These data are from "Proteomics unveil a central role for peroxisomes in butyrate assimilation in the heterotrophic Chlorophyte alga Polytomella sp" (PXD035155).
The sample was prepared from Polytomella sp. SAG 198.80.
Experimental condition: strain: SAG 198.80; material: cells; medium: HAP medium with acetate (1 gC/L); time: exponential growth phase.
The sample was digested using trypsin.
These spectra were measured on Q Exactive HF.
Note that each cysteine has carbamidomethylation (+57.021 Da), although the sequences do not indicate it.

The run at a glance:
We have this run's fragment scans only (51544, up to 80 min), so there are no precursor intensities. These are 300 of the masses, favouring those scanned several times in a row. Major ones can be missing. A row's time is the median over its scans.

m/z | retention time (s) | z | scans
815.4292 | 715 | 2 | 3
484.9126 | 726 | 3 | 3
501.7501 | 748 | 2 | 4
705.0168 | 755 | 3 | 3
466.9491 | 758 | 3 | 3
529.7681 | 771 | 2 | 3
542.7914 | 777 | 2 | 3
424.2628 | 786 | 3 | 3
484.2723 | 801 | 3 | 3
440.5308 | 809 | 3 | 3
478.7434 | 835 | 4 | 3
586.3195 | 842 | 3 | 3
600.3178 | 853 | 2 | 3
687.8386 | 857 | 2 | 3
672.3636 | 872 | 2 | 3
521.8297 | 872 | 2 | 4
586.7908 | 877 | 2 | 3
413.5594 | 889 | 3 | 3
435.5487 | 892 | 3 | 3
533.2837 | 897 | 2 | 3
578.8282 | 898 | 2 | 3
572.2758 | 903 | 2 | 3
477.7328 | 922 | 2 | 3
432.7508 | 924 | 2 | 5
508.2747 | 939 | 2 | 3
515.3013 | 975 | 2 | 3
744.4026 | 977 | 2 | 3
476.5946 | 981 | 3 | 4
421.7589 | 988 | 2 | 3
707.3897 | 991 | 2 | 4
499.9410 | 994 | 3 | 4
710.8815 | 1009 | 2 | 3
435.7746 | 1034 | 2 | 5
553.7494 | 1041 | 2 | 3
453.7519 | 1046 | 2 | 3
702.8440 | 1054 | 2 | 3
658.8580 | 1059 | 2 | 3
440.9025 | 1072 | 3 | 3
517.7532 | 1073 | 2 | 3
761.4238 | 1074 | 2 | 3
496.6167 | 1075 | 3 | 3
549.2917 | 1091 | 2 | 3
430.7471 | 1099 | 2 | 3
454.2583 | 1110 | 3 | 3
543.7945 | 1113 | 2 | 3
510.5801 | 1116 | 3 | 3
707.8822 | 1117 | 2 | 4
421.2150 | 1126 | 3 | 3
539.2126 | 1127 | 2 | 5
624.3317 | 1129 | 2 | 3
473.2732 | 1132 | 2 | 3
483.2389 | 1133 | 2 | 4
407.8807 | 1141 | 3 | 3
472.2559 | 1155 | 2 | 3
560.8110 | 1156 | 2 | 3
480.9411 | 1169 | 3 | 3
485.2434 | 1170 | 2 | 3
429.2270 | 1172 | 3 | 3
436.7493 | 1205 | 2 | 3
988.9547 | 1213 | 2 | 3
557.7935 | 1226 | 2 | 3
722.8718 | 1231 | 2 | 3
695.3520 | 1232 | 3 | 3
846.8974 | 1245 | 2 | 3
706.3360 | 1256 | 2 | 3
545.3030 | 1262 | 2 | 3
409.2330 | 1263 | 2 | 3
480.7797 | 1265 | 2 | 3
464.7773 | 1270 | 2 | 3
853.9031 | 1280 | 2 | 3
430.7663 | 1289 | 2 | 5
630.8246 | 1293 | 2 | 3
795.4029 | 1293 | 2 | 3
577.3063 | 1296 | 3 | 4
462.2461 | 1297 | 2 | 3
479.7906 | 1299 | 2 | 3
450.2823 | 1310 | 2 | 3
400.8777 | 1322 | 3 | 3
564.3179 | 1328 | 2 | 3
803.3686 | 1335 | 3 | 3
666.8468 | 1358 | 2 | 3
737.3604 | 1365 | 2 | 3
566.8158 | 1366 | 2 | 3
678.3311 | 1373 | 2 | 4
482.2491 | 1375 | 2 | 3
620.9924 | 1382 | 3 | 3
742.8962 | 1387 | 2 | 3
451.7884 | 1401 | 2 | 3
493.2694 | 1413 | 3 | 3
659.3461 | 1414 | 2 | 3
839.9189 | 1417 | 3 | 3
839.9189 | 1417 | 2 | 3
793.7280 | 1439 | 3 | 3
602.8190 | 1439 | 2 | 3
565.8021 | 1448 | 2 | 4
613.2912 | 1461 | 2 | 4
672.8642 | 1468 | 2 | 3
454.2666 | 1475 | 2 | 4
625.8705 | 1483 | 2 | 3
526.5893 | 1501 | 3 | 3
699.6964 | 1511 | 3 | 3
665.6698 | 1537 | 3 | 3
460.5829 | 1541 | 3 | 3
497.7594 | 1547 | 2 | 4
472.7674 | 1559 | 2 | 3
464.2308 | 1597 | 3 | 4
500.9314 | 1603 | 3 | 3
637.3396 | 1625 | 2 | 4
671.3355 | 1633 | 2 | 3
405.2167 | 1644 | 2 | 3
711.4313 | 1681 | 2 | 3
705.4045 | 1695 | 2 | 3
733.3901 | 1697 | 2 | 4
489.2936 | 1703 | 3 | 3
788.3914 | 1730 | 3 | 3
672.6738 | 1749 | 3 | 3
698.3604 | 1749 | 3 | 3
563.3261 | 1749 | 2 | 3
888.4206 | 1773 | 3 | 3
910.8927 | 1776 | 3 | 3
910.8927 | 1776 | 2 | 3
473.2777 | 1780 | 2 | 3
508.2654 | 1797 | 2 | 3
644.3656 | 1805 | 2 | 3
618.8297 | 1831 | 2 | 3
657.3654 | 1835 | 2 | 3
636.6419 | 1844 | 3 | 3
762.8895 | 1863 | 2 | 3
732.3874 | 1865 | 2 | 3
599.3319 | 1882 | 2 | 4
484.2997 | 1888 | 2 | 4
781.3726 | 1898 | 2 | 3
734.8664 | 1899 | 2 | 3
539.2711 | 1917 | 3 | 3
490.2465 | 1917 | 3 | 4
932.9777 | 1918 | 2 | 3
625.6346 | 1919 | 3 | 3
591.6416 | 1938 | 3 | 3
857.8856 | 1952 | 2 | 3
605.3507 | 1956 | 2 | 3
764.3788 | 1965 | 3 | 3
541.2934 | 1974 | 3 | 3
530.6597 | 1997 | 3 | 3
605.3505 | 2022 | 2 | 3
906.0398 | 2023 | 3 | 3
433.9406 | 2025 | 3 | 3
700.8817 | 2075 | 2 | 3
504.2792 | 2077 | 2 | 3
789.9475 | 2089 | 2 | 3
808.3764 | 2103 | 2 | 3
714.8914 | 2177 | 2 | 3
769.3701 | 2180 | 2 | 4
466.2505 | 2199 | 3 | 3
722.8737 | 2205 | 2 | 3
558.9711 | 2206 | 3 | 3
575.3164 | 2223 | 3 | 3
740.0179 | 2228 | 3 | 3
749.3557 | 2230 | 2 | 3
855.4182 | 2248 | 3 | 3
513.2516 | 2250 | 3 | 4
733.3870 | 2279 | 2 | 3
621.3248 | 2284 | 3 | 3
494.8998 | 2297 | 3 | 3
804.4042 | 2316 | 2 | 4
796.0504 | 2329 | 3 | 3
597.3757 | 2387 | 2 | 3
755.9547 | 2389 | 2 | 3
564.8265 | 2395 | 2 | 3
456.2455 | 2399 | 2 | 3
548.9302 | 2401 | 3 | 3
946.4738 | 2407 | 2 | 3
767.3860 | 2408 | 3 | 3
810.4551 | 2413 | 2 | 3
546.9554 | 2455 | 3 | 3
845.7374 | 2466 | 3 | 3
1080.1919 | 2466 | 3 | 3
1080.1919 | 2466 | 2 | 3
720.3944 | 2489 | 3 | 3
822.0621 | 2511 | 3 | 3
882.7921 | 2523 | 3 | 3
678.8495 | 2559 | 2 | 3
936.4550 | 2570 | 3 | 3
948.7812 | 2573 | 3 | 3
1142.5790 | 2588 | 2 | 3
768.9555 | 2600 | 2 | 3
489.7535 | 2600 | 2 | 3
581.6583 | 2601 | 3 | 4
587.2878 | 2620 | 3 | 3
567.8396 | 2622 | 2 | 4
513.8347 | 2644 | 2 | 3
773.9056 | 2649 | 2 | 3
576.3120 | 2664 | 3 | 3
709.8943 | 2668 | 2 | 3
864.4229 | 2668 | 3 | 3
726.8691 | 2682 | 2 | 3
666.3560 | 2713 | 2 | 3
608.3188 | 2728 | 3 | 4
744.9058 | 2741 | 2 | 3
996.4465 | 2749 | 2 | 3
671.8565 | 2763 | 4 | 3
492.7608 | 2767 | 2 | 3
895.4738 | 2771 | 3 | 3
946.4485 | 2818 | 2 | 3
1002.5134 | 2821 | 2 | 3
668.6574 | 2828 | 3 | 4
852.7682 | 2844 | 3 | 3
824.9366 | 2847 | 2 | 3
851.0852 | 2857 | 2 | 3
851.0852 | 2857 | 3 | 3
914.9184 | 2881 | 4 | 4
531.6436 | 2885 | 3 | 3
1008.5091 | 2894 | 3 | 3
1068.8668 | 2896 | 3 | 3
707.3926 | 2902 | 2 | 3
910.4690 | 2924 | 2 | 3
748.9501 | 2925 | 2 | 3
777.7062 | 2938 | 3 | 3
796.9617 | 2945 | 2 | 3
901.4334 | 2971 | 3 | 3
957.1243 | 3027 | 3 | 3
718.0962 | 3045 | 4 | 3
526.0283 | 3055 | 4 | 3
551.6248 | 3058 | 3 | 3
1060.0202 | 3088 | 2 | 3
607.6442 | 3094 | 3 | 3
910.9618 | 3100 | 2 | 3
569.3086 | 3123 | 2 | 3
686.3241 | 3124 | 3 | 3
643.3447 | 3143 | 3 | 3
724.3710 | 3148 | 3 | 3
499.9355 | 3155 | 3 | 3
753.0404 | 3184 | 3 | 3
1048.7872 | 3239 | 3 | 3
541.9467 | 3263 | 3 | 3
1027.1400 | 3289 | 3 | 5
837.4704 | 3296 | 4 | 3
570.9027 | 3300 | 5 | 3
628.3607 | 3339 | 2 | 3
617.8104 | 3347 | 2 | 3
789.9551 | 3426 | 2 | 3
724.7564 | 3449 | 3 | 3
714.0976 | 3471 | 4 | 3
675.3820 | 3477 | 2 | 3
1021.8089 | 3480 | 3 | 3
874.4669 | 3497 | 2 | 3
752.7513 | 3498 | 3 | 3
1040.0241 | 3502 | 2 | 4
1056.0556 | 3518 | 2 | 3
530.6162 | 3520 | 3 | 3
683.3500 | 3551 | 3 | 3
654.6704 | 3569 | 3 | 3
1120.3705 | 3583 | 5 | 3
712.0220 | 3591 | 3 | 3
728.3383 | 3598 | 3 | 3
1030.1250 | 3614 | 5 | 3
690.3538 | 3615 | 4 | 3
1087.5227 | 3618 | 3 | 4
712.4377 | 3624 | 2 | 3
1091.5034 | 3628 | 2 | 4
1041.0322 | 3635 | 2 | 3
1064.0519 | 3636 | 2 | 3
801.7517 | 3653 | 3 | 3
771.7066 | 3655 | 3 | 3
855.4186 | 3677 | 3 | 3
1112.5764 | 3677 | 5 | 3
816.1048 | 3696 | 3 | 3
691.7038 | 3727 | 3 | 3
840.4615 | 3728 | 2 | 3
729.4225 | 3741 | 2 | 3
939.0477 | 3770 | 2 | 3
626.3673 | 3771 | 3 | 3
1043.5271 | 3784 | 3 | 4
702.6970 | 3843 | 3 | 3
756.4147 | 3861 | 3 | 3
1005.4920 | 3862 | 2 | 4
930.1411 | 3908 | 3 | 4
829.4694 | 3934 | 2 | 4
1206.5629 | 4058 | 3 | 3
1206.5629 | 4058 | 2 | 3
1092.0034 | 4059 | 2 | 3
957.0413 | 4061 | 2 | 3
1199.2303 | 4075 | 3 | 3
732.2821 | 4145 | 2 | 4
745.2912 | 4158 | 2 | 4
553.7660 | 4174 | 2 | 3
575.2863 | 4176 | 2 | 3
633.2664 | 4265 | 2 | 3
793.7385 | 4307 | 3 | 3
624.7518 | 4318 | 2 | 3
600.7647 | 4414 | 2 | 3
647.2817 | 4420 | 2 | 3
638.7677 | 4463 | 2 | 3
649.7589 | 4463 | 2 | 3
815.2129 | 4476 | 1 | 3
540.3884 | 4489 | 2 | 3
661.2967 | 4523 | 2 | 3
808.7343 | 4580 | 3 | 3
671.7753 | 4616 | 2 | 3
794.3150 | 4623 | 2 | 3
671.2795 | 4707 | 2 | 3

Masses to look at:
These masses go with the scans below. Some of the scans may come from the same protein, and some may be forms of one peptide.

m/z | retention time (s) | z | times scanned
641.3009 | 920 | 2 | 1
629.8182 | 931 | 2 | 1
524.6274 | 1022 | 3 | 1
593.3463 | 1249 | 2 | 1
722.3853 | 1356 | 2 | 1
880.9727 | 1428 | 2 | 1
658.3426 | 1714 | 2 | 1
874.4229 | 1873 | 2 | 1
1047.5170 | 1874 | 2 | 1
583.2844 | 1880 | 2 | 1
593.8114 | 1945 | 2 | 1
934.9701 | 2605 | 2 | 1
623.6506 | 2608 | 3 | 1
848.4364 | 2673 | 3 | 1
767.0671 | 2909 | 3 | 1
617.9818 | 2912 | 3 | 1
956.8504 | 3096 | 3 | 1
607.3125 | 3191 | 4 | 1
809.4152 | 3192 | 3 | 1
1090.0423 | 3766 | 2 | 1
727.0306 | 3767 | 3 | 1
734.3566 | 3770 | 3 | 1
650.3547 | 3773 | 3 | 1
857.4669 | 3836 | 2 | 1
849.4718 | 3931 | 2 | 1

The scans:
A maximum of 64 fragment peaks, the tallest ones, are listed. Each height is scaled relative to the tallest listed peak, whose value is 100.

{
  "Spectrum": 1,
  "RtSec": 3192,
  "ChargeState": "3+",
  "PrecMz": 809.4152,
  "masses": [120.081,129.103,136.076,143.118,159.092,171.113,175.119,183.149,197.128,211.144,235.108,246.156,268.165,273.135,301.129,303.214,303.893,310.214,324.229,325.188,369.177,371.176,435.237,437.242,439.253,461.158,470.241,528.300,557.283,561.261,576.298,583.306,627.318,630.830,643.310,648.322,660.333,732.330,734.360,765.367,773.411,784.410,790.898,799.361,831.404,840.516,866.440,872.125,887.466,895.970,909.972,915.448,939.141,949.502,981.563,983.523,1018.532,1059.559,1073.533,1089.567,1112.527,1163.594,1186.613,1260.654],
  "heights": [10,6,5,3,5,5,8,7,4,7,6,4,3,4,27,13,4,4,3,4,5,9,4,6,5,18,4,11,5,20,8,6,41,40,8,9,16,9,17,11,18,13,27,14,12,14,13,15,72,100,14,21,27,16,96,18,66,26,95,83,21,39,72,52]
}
Assignment: YHCPIVNLDKLWNLVGEEAR, probability 99%
Protein: Large ribosomal subunit protein uL15/eL18 domain-containing protein (PPAR00522_LOCUS15664, A0A7S0VG48, Polytomella parva)
Annotation:
- 136.076: Y immonium
- 159.092: W immonium
- 175.119: y1
- 246.156: y2
- 273.135: a2
- 301.129: b2
- 310.214: internal PIV
- 371.176: internal CPI
- 461.158: b3
- 470.241: internal CPIV
- 561.261: y5
- 643.310: y6-NH3
- 660.333: y6
- 773.411: y7
- 887.466: y8
- 983.523: y17++
- 1073.533: y9
- 1112.527: b9
- 1186.613: y10

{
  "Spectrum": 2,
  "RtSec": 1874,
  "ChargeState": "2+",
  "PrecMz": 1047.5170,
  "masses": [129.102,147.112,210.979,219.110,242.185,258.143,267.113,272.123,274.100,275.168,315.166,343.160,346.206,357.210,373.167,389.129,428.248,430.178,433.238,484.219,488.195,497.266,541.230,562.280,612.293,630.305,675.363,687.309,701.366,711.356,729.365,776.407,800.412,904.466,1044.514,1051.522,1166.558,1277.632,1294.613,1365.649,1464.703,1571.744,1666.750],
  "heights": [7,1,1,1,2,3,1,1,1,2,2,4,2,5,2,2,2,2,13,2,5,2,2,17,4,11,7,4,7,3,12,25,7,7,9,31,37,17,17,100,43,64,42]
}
Assignment: LKDASDVAQDFQTLESAQK, probability 99%
Protein: Nop domain-containing protein (PPAR00522_LOCUS10683, A0A7S0YG14, Polytomella parva)
Annotation:
- 129.102: y1-H2O
- 147.112: y1
- 242.185: b2
- 258.143: y2-NH3
- 274.100: internal DAS
- 275.168: y2
- 315.166: internal KDA
- 346.206: y3
- 357.210: b3
- 373.167: internal ASDV
- 389.129: internal DASD
- 428.248: b4
- 433.238: y4
- 497.266: b5-H2O
- 562.280: y5
- 612.293: b6-H2O
- 630.305: b6
- 675.363: y6
- 711.356: b7-H2O
- 729.365: b7
- 776.407: y7
- 800.412: b8
- 904.466: y8
- 1051.522: y9
- 1166.558: y10
- 1294.613: y11
- 1365.649: y12

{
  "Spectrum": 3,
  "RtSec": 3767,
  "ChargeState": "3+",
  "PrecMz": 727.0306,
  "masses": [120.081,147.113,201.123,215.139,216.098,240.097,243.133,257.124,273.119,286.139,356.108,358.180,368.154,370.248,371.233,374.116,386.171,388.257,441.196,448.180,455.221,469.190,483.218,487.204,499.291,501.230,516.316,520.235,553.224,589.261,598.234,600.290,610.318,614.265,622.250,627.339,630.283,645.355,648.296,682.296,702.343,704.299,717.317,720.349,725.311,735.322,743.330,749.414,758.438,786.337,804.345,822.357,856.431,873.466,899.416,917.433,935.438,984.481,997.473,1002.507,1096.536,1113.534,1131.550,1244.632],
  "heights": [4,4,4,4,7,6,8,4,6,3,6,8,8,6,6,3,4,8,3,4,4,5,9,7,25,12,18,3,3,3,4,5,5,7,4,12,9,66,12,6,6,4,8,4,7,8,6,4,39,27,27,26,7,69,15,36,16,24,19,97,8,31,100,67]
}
Assignment: SQGLDFSSILEEDIEQQLK, probability 99%
Protein: Nop domain-containing protein (PPAR00522_LOCUS10683, A0A7S0YG14, Polytomella parva)
Annotation:
- 120.081: F immonium
- 147.113: y1
- 201.123: internal SI
- 215.139: internal LE-CO
- 216.098: b2
- 243.133: internal LE
- 257.124: internal QQ
- 273.119: b3
- 286.139: internal GLD
- 356.108: internal EED-H2O
- 374.116: internal EED
- 388.257: y3
- 483.218: b5-H2O
- 487.204: internal LEED
- 499.291: y4-NH3
- 501.230: b5
- 516.316: y4
- 627.339: y5-H2O
- 630.283: b6-H2O
- 645.355: y5
- 648.296: b6
- 717.317: b7-H2O
- 735.322: b7
- 758.438: y6
- 804.345: b8-H2O
- 822.357: b8
- 856.431: y7-NH3
- 873.466: y7
- 917.433: b9-H2O
- 935.438: b9
- 1002.507: y8
- 1113.534: y9-H2O
- 1131.550: y9
- 1244.632: y10

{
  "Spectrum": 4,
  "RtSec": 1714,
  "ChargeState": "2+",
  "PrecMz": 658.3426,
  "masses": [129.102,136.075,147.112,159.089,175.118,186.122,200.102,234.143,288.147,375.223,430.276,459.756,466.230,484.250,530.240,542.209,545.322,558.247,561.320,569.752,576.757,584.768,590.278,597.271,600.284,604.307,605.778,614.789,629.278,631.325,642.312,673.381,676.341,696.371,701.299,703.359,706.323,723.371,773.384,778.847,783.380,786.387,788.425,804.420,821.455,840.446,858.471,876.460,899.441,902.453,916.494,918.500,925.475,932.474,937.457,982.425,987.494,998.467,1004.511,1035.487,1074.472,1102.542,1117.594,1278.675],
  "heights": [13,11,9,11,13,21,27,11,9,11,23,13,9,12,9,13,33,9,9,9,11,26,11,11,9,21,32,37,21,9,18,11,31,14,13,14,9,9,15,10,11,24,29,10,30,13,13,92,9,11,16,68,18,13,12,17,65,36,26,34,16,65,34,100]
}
Assignment: NVGEEELAVLDK, probability 70%
Protein: Nop domain-containing protein (PPAR00522_LOCUS10683, A0A7S0YG14, Polytomella parva), if the peptide is right
Annotation:
- 129.102: y1-H2O
- 147.112: y1
- 186.122: a2
- 375.223: y3
- 545.322: y5
- 916.494: y8
- 1102.542: y10

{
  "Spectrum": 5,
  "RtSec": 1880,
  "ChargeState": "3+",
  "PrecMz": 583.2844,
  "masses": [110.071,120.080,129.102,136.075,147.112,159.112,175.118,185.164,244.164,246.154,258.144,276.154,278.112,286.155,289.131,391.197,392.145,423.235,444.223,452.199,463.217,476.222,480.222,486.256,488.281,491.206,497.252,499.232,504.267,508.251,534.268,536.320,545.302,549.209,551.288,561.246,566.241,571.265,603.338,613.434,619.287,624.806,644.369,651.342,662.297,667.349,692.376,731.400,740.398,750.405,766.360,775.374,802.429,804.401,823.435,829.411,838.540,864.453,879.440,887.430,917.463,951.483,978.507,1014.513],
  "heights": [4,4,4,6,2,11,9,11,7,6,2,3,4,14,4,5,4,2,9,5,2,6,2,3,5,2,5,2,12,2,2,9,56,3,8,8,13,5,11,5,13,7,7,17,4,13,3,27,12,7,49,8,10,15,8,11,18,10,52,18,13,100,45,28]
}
Assignment: VDALGDYPDASVGLEAR, probability 99%
Protein: Nop domain-containing protein (PPAR00522_LOCUS10683, A0A7S0YG14, Polytomella parva)
Annotation:
- 136.075: Y immonium
- 175.118: y1
- 246.154: y2
- 258.144: a3
- 488.281: y4
- 545.302: y5
- 571.265: b6
- 644.369: y6
- 731.400: y7
- 802.429: y8
- 917.463: y9
- 1014.513: y10

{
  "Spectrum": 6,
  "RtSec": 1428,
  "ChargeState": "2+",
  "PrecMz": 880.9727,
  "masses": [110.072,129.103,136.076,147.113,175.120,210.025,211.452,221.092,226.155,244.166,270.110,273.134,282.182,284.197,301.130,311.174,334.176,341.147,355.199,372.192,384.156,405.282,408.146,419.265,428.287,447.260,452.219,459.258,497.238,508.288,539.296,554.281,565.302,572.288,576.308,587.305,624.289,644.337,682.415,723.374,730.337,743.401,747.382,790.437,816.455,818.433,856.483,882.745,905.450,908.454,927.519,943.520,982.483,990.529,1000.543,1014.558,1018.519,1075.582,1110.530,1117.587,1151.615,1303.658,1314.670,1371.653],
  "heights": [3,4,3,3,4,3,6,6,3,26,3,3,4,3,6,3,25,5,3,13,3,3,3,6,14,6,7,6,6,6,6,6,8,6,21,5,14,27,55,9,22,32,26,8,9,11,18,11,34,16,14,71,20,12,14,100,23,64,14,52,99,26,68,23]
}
Assignment: YGLIYHASLVGQSQPK, probability 99%
Protein: Nop domain-containing protein (PPAR00522_LOCUS10683, A0A7S0YG14, Polytomella parva)
Annotation:
- 110.072: H immonium
- 129.103: y1-H2O
- 136.076: Y immonium
- 147.113: y1
- 221.092: b2
- 226.155: y2-H2O
- 244.166: y2
- 273.134: internal YH-CO
- 284.197: internal GLI
- 301.130: internal YH
- 334.176: b3
- 355.199: y3-NH3
- 419.265: a4
- 447.260: b4
- 459.258: y4
- 576.308: y11++
- 587.305: y5
- 644.337: y6
- 743.401: y7
- 747.382: b6
- 790.437: y15-H2O++
- 818.433: b7
- 856.483: y8
- 905.450: b8
- 943.520: y9
- 1014.558: y10
- 1018.519: b9
- 1117.587: b10
- 1151.615: y11
- 1314.670: y12

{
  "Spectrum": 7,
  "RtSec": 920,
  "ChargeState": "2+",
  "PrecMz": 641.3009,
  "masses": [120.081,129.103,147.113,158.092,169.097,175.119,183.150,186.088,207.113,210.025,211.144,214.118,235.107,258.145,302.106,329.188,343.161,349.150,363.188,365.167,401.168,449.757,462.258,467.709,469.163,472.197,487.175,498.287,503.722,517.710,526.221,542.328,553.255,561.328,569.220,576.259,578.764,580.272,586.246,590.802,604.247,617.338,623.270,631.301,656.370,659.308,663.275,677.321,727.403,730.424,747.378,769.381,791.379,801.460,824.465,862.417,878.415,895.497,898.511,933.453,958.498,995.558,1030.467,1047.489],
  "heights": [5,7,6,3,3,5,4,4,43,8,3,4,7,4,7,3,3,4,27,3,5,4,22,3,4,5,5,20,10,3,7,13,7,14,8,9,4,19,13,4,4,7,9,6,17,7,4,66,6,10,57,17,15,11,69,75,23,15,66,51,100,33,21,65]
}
Assignment: SFNADADVVSEK, probability 99%
Protein: Nop domain-containing protein (PPAR00522_LOCUS10683, A0A7S0YG14, Polytomella parva)
Annotation:
- 120.081: F immonium
- 129.103: y1-H2O
- 147.113: y1
- 207.113: a2
- 235.107: b2
- 258.145: y2-H2O
- 349.150: b3
- 363.188: y3
- 401.168: internal DADV
- 462.258: y4
- 561.328: y5
- 862.417: y8
- 933.453: y9
- 1030.467: y10-NH3
- 1047.489: y10

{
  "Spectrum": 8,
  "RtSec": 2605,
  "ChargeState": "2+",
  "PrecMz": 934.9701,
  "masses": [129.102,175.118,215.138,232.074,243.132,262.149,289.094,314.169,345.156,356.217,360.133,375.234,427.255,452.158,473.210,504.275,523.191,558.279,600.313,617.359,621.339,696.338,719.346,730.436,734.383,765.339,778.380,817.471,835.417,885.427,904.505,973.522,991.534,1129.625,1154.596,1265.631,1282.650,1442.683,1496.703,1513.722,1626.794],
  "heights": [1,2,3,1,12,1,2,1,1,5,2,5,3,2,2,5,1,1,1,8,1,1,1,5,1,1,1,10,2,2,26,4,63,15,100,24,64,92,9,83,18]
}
Assignment: LEIACQYSSSILELSR, probability 99%
Protein: Nop domain-containing protein (PPAR00522_LOCUS10683, A0A7S0YG14, Polytomella parva)
Annotation:
- 175.118: y1
- 215.138: a2
- 232.074: internal AC
- 243.132: b2
- 262.149: y2
- 289.094: internal CQ
- 314.169: internal EIA
- 345.156: internal IAC
- 356.217: b3
- 360.133: internal ACQ
- 375.234: y3
- 427.255: b4
- 452.158: internal CQY
- 504.275: y4
- 523.191: internal ACQY
- 617.359: y5
- 730.436: y6
- 817.471: y7
- 904.505: y8
- 973.522: y9-H2O
- 991.534: y9
- 1154.596: y10
- 1265.631: y11-NH3
- 1282.650: y11
- 1442.683: y12
- 1496.703: y13-NH3
- 1513.722: y13
- 1626.794: y14

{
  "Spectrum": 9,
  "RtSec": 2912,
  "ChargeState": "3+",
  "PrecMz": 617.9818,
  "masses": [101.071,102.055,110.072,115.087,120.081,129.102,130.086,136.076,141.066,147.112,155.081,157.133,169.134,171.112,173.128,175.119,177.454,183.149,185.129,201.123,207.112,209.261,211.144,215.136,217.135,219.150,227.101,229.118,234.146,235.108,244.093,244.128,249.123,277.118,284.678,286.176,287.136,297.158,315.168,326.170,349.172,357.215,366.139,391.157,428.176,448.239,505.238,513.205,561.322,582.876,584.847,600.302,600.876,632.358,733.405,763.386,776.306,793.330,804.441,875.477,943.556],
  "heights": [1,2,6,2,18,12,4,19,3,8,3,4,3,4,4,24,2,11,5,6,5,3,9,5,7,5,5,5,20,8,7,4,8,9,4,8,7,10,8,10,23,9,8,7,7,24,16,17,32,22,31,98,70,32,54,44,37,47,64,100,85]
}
Assignment: FENTTEALAAATALVDSK, probability 99%
Protein: Nop domain-containing protein (PPAR00522_LOCUS10683, A0A7S0YG14, Polytomella parva)
Annotation:
- 102.055: E immonium
- 120.081: F immonium
- 129.102: y1-H2O
- 130.086: y1-NH3
- 147.112: y1
- 157.133: internal AL-CO
- 185.129: internal AL
- 234.146: y2
- 244.093: internal EN
- 244.128: internal AAT
- 249.123: a2
- 277.118: b2
- 286.176: internal TAL
- 349.172: y3
- 391.157: b3
- 448.239: y4
- 561.322: y5
- 632.358: y6
- 733.405: y7
- 776.306: b7-NH3
- 793.330: b7
- 804.441: y8
- 875.477: y9

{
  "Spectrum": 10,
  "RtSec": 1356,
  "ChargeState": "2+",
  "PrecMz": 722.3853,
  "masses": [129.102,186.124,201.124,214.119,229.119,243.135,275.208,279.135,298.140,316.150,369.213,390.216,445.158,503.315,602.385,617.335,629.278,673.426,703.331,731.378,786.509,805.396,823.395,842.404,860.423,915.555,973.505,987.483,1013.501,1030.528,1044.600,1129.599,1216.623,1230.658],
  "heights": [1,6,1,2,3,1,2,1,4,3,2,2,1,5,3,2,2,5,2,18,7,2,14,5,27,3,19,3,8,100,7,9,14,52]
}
Assignment: NVGEEELAVLDKK, probability 99%
Protein: Nop domain-containing protein (PPAR00522_LOCUS10683, A0A7S0YG14, Polytomella parva)
Annotation:
- 129.102: y1-H2O
- 186.124: a2
- 214.119: b2
- 275.208: y2
- 445.158: internal GEEE
- 503.315: y4
- 602.385: y5
- 673.426: y6
- 786.509: y7
- 915.555: y8
- 1044.600: y9
- 1230.658: y11

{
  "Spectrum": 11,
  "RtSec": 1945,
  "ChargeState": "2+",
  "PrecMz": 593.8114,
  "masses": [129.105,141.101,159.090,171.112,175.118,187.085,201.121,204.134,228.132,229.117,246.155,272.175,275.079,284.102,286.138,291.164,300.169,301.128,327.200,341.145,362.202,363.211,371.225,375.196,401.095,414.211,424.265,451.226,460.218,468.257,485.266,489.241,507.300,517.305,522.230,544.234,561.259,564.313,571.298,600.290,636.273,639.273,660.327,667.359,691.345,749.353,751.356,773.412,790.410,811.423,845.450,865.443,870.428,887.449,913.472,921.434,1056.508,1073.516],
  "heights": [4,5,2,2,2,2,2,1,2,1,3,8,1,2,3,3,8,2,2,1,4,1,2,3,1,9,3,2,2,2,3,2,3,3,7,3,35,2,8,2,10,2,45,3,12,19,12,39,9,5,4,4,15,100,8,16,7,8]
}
Against scan 1, this peptide measures about 1239.62 Da lighter. Shared peaks include scan 1's y1, y2, y5, y6, y7 and y8.
Assignment: LWNLVGEEAR, probability 99%
Protein: Large ribosomal subunit protein uL15/eL18 domain-containing protein (PPAR00522_LOCUS15664, A0A7S0VG48, Polytomella parva)
Annotation:
- 159.090: W immonium
- 175.118: y1
- 228.132: internal NL
- 246.155: y2
- 272.175: a2
- 286.138: internal VGE
- 300.169: b2
- 301.128: internal WN
- 327.200: internal NLV
- 375.196: y3
- 414.211: b3
- 544.234: y5-NH3
- 561.259: y5
- 660.327: y6
- 773.412: y7
- 870.428: y8-NH3
- 887.449: y8
- 1056.508: y9-NH3
Further peaks fit a co-eluting peptide: RLPGM[+15.9949]PWGENGLFER (3+, m/z 592.29): b4 424.265, y3 451.226, y4 564.313, b5 571.298, y8 921.434

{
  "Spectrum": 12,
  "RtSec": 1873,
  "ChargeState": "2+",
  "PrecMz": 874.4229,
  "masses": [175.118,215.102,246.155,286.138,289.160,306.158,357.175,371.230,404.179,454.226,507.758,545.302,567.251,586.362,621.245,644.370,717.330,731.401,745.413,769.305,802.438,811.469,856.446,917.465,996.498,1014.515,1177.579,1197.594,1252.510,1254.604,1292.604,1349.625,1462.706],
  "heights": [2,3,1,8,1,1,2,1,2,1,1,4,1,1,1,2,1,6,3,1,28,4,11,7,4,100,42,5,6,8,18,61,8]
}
Same neutral mass as scan 5, in a different charge state and at about the same time. Recurring here: scan 5's y1, y2, y5, y6, y7, y8, y9 and y10.
Assignment: VDALGDYPDASVGLEAR, probability 99%
Protein: Nop domain-containing protein (PPAR00522_LOCUS10683, A0A7S0YG14, Polytomella parva)
Annotation:
- 175.118: y1
- 215.102: b2
- 246.155: y2
- 286.138: b3
- 357.175: internal DALG
- 507.758: y10++
- 545.302: y5
- 644.370: y6
- 731.401: y7
- 802.438: y8
- 917.465: y9
- 996.498: y10-H2O
- 1014.515: y10
- 1177.579: y11
- 1292.604: y12
- 1349.625: y13
- 1462.706: y14

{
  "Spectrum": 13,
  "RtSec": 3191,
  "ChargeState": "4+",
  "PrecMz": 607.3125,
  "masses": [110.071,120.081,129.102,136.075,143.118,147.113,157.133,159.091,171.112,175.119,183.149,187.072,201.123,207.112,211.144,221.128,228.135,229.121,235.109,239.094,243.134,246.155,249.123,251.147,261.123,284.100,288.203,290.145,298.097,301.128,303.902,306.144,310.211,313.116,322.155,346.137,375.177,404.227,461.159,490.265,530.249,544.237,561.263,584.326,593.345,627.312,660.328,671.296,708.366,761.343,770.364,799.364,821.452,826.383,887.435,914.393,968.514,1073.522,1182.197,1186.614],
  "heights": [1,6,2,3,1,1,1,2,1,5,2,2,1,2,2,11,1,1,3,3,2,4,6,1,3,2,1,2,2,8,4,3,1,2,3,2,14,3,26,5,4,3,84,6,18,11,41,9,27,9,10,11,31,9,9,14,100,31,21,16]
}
Same neutral mass as scan 1, at another charge and at about the same time. The peaks in common include that scan's b2, b3, y1, y2, y5, y6, y9 and y10.
Assignment: YHCPIVNLDKLWNLVGEEAR, probability 99%
Protein: Large ribosomal subunit protein uL15/eL18 domain-containing protein (PPAR00522_LOCUS15664, A0A7S0VG48, Polytomella parva)
Annotation:
- 110.071: H immonium
- 136.075: Y immonium
- 159.091: W immonium
- 175.119: y1
- 183.149: internal PI-CO
- 187.072: internal GE
- 211.144: internal PI
- 228.135: internal NL
- 246.155: y2
- 298.097: internal HC
- 301.128: b2
- 310.211: internal PIV
- 322.155: y6-NH3++
- 461.159: b3
- 544.237: y5-NH3
- 561.263: y5
- 660.328: y6
- 671.296: b5
- 770.364: b6
- 1073.522: y9
- 1186.614: y10

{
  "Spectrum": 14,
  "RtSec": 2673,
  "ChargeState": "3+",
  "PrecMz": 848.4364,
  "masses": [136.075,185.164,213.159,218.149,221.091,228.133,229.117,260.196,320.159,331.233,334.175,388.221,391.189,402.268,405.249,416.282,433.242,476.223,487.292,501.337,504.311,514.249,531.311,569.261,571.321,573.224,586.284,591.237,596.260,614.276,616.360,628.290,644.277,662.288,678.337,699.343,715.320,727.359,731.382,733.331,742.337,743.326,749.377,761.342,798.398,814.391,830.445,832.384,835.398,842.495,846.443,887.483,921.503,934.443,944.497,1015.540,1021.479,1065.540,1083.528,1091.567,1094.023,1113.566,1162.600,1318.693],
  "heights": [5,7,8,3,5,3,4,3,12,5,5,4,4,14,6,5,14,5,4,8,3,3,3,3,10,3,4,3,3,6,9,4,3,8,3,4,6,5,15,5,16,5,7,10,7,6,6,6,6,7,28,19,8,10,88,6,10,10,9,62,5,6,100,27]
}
Assignment: no confident match

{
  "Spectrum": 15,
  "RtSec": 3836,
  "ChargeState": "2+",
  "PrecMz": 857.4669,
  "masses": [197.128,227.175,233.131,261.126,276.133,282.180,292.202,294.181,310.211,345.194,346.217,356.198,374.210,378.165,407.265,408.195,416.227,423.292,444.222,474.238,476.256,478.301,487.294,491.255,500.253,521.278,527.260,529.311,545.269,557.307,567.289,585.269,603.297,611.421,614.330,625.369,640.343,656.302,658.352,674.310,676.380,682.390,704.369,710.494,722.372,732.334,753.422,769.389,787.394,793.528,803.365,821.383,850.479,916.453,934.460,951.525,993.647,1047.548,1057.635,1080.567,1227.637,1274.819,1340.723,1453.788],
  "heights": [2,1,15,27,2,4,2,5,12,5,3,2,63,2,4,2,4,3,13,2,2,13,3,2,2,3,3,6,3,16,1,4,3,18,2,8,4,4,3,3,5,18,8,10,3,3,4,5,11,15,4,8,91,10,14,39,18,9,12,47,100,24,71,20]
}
Assignment: M[+15.9949]LLLFETPAGFALFK, probability 99%
Protein: Nop domain-containing protein (PPAR00522_LOCUS10683, A0A7S0YG14, Polytomella parva)
Annotation:
- 197.128: b2-CH4SO
- 227.175: internal LL
- 233.131: a2
- 261.126: b2
- 276.133: internal AGF
- 294.181: y2
- 310.211: b3-CH4SO
- 346.217: a3
- 356.198: b3-H2O
- 374.210: b3
- 378.165: internal FET
- 407.265: y3
- 423.292: b4-CH4SO
- 444.222: internal PAGFA
- 478.301: y4
- 487.294: b4
- 557.307: internal PAGFAL
- 625.369: y5
- 682.390: y6
- 753.422: y7
- 850.479: y8
- 951.525: y9
- 1080.567: y10
- 1227.637: y11
- 1340.723: y12

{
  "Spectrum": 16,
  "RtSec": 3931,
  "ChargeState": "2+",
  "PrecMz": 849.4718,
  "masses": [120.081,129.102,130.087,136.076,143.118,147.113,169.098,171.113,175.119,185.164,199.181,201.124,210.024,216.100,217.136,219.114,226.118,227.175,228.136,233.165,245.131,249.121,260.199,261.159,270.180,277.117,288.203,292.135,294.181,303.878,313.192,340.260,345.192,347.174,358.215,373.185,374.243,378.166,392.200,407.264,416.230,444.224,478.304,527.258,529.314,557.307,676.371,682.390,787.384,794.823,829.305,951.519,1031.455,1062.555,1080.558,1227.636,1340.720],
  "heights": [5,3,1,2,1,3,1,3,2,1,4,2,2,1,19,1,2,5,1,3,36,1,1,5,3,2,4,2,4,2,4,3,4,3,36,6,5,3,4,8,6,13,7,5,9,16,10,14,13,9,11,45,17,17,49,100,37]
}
Relative to scan 15, this peptide measures about 15.99 Da lighter. Recurring here: that scan's y2, y3, y4, y6, y9, y11 and y12. Moved by the same mass: scan 15's b2 to 245.131, b3 to 358.215.
Assignment: MLLLFETPAGFALFK, probability 99%
Protein: Nop domain-containing protein (PPAR00522_LOCUS10683, A0A7S0YG14, Polytomella parva)
Annotation:
- 120.081: F immonium
- 129.102: y1-H2O
- 130.087: y1-NH3
- 147.113: y1
- 169.098: internal PA
- 199.181: internal LL-CO
- 217.136: a2
- 219.114: internal FA
- 226.118: internal PAG
- 227.175: internal LL
- 233.165: internal LF-CO
- 245.131: b2
- 249.121: internal FE-CO
- 261.159: internal LF
- 277.117: internal FE
- 294.181: y2
- 340.260: internal LLL
- 358.215: b3
- 373.185: internal PAGF
- 374.243: internal LLF
- 378.166: internal FET
- 407.264: y3
- 444.224: internal PAGFA
- 478.304: y4
- 557.307: internal PAGFAL
- 682.390: y6
- 951.519: y9
- 1062.555: y10-H2O
- 1227.636: y11
- 1340.720: y12

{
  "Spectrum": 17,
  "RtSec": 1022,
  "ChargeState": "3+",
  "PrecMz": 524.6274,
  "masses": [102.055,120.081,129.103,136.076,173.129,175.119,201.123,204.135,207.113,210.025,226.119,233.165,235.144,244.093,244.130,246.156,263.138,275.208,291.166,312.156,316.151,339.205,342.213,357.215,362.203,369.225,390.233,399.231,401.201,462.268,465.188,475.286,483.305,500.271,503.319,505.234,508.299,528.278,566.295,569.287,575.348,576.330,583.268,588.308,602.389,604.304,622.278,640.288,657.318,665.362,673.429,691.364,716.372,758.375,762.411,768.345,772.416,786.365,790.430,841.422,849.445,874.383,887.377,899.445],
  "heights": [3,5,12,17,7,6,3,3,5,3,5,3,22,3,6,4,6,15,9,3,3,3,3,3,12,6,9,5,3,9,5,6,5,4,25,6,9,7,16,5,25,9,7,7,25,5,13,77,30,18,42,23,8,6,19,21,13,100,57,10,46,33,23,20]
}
Compared with scan 10, the neutral mass is about 128.10 Da heavier. Recurring here: that scan's y2, y4, y5 and y6.
Assignment: KNVGEEELAVLDKK, probability 99%
Protein: Nop domain-containing protein (PPAR00522_LOCUS10683, A0A7S0YG14, Polytomella parva)
Annotation:
- 102.055: E immonium
- 129.103: y1-H2O
- 226.119: b2-NH3
- 244.130: internal DK
- 275.208: y2
- 342.213: b3
- 357.215: internal LDK
- 390.233: y3
- 399.231: b4
- 503.319: y4
- 528.278: b5
- 602.389: y5
- 640.288: b6-NH3
- 657.318: b6
- 665.362: y12++
- 673.429: y6
- 768.345: b7-H2O
- 786.365: b7
- 899.445: b8

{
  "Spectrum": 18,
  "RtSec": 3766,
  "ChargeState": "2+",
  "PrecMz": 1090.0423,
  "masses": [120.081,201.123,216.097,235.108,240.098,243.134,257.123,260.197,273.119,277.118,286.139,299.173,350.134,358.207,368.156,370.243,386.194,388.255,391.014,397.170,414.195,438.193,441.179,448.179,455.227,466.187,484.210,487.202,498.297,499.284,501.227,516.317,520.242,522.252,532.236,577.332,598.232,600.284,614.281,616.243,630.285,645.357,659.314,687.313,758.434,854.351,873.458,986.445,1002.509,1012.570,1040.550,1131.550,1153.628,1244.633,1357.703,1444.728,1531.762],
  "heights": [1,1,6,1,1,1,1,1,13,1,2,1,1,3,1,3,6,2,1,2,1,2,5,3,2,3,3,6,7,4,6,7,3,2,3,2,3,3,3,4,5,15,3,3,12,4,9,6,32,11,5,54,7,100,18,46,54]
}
The same neutral mass as scan 3, in a different charge state and at about the same time. Recurring here: scan 3's y3, y4, y5, y6, y7, y8, y9 and y10.
Assignment: SQGLDFSSILEEDIEQQLK, probability 99%
Protein: Nop domain-containing protein (PPAR00522_LOCUS10683, A0A7S0YG14, Polytomella parva)
Annotation:
- 120.081: F immonium
- 201.123: internal SI
- 216.097: b2
- 235.108: internal FS
- 243.134: internal LE
- 257.123: internal QQ
- 260.197: y2
- 273.119: b3
- 286.139: internal GLD
- 299.173: internal QGL
- 350.134: internal DFS
- 370.243: y3-H2O
- 388.255: y3
- 414.195: internal QGLD
- 484.210: b5-NH3
- 487.202: internal LEED
- 499.284: y4-NH3
- 501.227: b5
- 516.317: y4
- 630.285: b6-H2O
- 645.357: y5
- 758.434: y6
- 873.458: y7
- 1002.509: y8
- 1131.550: y9
- 1244.633: y10
- 1357.703: y11
- 1444.728: y12
- 1531.762: y13

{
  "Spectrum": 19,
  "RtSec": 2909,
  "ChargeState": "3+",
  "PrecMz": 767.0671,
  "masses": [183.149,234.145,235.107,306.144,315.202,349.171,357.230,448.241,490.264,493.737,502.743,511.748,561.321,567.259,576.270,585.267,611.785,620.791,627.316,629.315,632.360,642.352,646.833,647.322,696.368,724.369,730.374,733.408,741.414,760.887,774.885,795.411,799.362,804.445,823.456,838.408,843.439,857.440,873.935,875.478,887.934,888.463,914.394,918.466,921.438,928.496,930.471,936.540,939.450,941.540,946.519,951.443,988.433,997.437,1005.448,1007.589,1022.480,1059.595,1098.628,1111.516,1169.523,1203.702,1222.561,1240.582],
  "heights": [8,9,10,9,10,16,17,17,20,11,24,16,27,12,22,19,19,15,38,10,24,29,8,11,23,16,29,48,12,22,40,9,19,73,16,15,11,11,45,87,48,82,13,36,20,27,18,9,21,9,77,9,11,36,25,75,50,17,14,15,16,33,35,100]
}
Against scan 9, the neutral mass is about 447.26 Da heavier. The peaks in common include that scan's y2, y3, y4, y5, y6, y7, y8 and y9. Moved by the same mass: scan 9's b2 to 724.369 (b6 here), b3 to 838.408 (b7 here), b7 to 1240.582 (b11 here).
Assignment: AFTKFENTTEALAAATALVDSK, probability 99%
Protein: Nop domain-containing protein (PPAR00522_LOCUS10683, A0A7S0YG14, Polytomella parva)
Annotation:
- 234.145: y2
- 349.171: y3
- 448.241: y4
- 511.748: b9-H2O++
- 561.321: y5
- 576.270: b10-H2O++
- 585.267: b10++
- 611.785: b11-H2O++
- 620.791: b11++
- 632.360: y6
- 696.368: a6
- 724.369: b6
- 733.408: y7
- 774.885: b15-H2O++
- 804.445: y8
- 838.408: b7
- 875.478: y9
- 921.438: b8-H2O
- 928.496: y10-H2O
- 939.450: b8
- 946.519: y10
- 1022.480: b9-H2O
- 1059.595: y11
- 1222.561: b11-H2O
- 1240.582: b11

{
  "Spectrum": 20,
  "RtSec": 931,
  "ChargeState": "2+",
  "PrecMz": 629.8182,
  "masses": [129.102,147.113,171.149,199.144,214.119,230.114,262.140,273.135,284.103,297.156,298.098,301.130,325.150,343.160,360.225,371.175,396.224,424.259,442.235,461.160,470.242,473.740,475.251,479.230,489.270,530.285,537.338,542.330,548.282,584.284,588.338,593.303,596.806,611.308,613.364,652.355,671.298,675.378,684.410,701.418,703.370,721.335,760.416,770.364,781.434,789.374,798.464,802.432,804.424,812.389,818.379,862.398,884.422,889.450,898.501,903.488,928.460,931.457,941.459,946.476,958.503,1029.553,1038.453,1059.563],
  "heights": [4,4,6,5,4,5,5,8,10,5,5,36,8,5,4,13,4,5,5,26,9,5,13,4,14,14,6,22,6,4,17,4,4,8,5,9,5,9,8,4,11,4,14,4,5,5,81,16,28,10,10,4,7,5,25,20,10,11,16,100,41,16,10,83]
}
Against scan 13, the neutral mass is about 1167.60 Da lighter. Shared peaks include scan 13's b2, b3, b5 and b6.
Assignment: YHCPIVNLDK, probability 99%
Protein: Large ribosomal subunit protein uL15/eL18 domain-containing protein (PPAR00522_LOCUS15664, A0A7S0VG48, Polytomella parva)
Annotation:
- 129.102: y1-H2O
- 147.113: y1
- 262.140: y2
- 273.135: a2
- 301.130: b2
- 343.160: internal NLD
- 371.175: internal CPI
- 461.160: b3
- 470.242: internal CPIV
- 489.270: y4
- 537.338: internal PIVNL
- 548.282: y9++
- 588.338: y5
- 671.298: b5
- 701.418: y6
- 770.364: b6
- 958.503: y8

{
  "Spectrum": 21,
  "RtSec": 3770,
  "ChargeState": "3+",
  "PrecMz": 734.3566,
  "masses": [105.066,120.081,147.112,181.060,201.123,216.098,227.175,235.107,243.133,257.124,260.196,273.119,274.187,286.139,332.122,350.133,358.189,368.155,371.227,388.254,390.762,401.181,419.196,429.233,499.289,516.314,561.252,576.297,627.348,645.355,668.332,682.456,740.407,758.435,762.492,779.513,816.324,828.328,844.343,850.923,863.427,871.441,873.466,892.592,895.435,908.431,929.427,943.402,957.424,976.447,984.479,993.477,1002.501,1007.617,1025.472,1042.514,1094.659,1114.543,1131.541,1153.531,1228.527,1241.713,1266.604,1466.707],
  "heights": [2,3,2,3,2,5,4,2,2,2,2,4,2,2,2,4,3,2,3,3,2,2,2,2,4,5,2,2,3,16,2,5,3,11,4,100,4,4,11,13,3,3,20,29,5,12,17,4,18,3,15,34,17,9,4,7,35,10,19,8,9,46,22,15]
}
Against scan 18, the neutral mass is about 21.98 Da heavier. Shared peaks include scan 18's b3, y2, y3, y4, y5, y6, y7 and y8. Shifted by that mass: that scan's y9 to 1153.531, y10 to 1266.604.
Assignment: SQGLDFSSILEEDIEQQLK + a sodium ion in place of a proton (+21.982 Da) (site open), probability 90%
Protein: Nop domain-containing protein (PPAR00522_LOCUS10683, A0A7S0YG14, Polytomella parva)
Annotation:
- 120.081: F immonium
- 147.112: y1
- 216.098: b2
- 260.196: y2
- 273.119: b3
- 286.139: internal GLD
- 332.122: internal DFS-H2O
- 350.133: internal DFS
- 371.227: y3-NH3
- 388.254: y3
- 499.289: y4-NH3
- 516.314: y4
- 627.348: y5-H2O
- 645.355: y5
- 758.435: y6
- 850.923: y14++
- 873.466: y7
- 908.431: y15++
- 984.479: y17-H2O++
- 993.477: y17++
- 1002.501: y8
- 1153.531: y9
- 1266.604: y10

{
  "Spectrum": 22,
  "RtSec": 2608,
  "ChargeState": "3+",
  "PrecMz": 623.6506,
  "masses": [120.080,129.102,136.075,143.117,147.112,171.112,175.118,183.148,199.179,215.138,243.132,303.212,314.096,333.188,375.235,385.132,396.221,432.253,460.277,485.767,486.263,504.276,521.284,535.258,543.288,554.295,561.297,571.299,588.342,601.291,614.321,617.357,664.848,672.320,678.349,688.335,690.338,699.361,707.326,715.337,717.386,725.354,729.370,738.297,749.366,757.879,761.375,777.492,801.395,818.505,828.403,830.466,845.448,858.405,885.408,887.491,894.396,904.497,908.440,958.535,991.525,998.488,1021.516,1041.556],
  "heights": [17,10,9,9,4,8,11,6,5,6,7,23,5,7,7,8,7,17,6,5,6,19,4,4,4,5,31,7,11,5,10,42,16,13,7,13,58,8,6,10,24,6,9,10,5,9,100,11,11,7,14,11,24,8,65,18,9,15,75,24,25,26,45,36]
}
Same neutral mass as scan 8, at another charge and at about the same time. Shared peaks include that scan's b2, y1, y3, y4, y5, y8 and y9.
Assignment: LEIACQYSSSILELSR, probability 99%
Protein: Nop domain-containing protein (PPAR00522_LOCUS10683, A0A7S0YG14, Polytomella parva)
Annotation:
- 136.075: Y immonium
- 175.118: y1
- 215.138: a2
- 243.132: b2
- 375.235: y3
- 486.263: y4-H2O
- 504.276: y4
- 617.357: y5
- 715.337: b6
- 887.491: y8-NH3
- 904.497: y8
- 991.525: y9

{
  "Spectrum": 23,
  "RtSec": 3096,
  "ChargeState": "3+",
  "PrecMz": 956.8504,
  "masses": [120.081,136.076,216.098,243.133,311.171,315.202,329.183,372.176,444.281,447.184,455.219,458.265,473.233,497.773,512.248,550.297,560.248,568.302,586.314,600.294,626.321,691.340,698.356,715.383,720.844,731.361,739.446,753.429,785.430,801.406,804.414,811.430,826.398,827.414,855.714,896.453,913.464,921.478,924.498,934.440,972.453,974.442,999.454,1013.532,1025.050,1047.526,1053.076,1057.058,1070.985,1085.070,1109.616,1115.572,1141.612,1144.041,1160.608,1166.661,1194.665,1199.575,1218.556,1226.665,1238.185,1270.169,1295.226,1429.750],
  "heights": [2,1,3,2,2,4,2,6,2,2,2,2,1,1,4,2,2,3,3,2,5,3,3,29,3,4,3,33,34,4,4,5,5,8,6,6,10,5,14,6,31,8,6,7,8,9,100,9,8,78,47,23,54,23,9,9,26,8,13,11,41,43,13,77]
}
Assignment: SQLSGLIGSLAGVDLRPM[+15.9949]SLGLSHSLSR as its M+1 isotope, probability 90%
Protein: Nop domain-containing protein (PPAR00522_LOCUS10683, A0A7S0YG14, Polytomella parva)
Annotation:
- 216.098: b2
- 311.171: b3-H2O
- 329.183: b3
- 455.219: b5-H2O
- 473.233: b5
- 568.302: b6-H2O
- 586.314: b6
- 753.429: y14-CH4SO++
- 785.430: y14++
- 1053.076: y21-CH4SO++
- 1085.070: y21++
- 1109.616: y22-CH4SO++
- 1141.612: y22++
- 1166.661: b13-NH3
- 1194.665: y24-CH4SO++
- 1226.665: y24++
- 1238.185: y25-CH4SO++
- 1270.169: y25++

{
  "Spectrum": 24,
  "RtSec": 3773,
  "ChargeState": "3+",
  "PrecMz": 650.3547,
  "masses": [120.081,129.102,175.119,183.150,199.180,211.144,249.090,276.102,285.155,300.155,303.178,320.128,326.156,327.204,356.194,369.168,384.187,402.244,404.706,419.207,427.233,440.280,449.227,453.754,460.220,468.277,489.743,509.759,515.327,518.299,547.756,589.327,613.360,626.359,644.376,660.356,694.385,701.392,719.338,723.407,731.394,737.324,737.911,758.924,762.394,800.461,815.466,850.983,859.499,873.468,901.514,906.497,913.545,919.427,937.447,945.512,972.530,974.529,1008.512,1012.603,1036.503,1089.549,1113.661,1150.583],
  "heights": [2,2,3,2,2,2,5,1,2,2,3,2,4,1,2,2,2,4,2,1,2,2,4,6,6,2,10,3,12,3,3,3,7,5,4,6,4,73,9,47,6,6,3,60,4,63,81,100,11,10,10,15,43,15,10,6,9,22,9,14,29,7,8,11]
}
Assignment: unidentified

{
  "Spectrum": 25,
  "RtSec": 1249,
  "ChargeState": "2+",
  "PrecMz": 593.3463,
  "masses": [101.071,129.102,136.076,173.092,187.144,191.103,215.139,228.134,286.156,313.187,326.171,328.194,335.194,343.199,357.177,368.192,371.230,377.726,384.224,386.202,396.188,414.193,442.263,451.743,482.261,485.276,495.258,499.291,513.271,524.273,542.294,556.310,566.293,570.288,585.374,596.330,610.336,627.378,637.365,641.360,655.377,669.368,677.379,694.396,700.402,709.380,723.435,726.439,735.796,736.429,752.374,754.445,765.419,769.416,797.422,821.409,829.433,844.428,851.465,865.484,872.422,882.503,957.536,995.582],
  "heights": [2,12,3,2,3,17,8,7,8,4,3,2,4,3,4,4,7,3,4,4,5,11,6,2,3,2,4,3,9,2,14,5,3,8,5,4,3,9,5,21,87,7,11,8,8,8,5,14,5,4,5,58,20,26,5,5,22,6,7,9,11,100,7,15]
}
Assignment: IKEAGGVVQLTA, probability 99%
Protein: Large ribosomal subunit protein uL15/eL18 domain-containing protein (PPAR00522_LOCUS15664, A0A7S0VG48, Polytomella parva)
Annotation:
- 101.071: Q immonium
- 173.092: y2-H2O
- 187.144: internal LT-CO
- 191.103: y2
- 215.139: internal LT
- 228.134: internal VQ
- 313.187: internal GGVV
- 328.194: b7++
- 343.199: internal QLT
- 371.230: b3
- 377.726: b8++
- 384.224: internal GVVQ
- 386.202: internal KEAG
- 442.263: b4
- 482.261: b5-NH3
- 499.291: b5
- 556.310: b6
- 627.378: a7
- 637.365: b7-H2O
- 655.377: b7
- 736.429: b8-H2O
- 754.445: b8
- 865.484: b9-NH3
- 882.503: b9
- 995.582: b10

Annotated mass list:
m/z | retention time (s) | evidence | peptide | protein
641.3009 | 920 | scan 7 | SFNADADVVSEK | Nop domain-containing protein (A0A7S0YG14)
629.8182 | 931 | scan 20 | YHCPIVNLDK | Large ribosomal subunit protein uL15/eL18 domain-containing protein (A0A7S0VG48)
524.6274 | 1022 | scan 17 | KNVGEEELAVLDKK | Nop domain-containing protein (A0A7S0YG14)
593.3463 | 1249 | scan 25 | IKEAGGVVQLTA | Large ribosomal subunit protein uL15/eL18 domain-containing protein (A0A7S0VG48)
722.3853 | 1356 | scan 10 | NVGEEELAVLDKK | Nop domain-containing protein (A0A7S0YG14)
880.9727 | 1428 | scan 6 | YGLIYHASLVGQSQPK | Nop domain-containing protein (A0A7S0YG14)
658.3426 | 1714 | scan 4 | NVGEEELAVLDK (uncertain) | Nop domain-containing protein (A0A7S0YG14), if the peptide is right
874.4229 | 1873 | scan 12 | VDALGDYPDASVGLEAR | Nop domain-containing protein (A0A7S0YG14)
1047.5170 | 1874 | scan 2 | LKDASDVAQDFQTLESAQK | Nop domain-containing protein (A0A7S0YG14)
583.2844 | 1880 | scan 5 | VDALGDYPDASVGLEAR | Nop domain-containing protein (A0A7S0YG14)
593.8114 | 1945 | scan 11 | LWNLVGEEAR | Large ribosomal subunit protein uL15/eL18 domain-containing protein (A0A7S0VG48)
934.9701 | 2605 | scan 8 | LEIACQYSSSILELSR | Nop domain-containing protein (A0A7S0YG14)
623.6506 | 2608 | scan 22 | LEIACQYSSSILELSR | Nop domain-containing protein (A0A7S0YG14)
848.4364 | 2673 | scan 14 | no label | -
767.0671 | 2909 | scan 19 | AFTKFENTTEALAAATALVDSK | Nop domain-containing protein (A0A7S0YG14)
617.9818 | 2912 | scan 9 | FENTTEALAAATALVDSK | Nop domain-containing protein (A0A7S0YG14)
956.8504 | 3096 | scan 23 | SQLSGLIGSLAGVDLRPM[+15.9949]SLGLSHSLSR as its M+1 isotope | Nop domain-containing protein (A0A7S0YG14)
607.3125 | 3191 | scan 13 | YHCPIVNLDKLWNLVGEEAR | Large ribosomal subunit protein uL15/eL18 domain-containing protein (A0A7S0VG48)
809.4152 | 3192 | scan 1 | YHCPIVNLDKLWNLVGEEAR | Large ribosomal subunit protein uL15/eL18 domain-containing protein (A0A7S0VG48)
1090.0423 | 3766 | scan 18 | SQGLDFSSILEEDIEQQLK | Nop domain-containing protein (A0A7S0YG14)
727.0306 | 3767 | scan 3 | SQGLDFSSILEEDIEQQLK | Nop domain-containing protein (A0A7S0YG14)
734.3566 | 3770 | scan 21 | SQGLDFSSILEEDIEQQLK with a sodium ion in place of a proton (+21.982 Da) (unlocalised) | Nop domain-containing protein (A0A7S0YG14)
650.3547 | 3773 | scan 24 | no label | -
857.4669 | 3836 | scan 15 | M[+15.9949]LLLFETPAGFALFK | Nop domain-containing protein (A0A7S0YG14)
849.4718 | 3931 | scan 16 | MLLLFETPAGFALFK | Nop domain-containing protein (A0A7S0YG14)

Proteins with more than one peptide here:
- Scans 1, 11, 13, 20 and 25: 4 peptides of Large ribosomal subunit protein uL15/eL18 domain-containing protein (PPAR00522_LOCUS15664, A0A7S0VG48, Polytomella parva). These scans cover residues 73-92 and 141-152 of its 152 residues.
- Scans 2, 3, 5, 6, 7, 8, 9, 10, 12, 15, 16, 17, 18, 19, 21, 22 and 23: 12 peptides of Nop domain-containing protein (PPAR00522_LOCUS10683, A0A7S0YG14, Polytomella parva). These scans cover residues 1-15, 21-39, 45-66, 77-90, 99-114, 118-145, 214-232, 335-350, 369-385 and 426-437 of its 446 residues. Scan 4 may belong here too.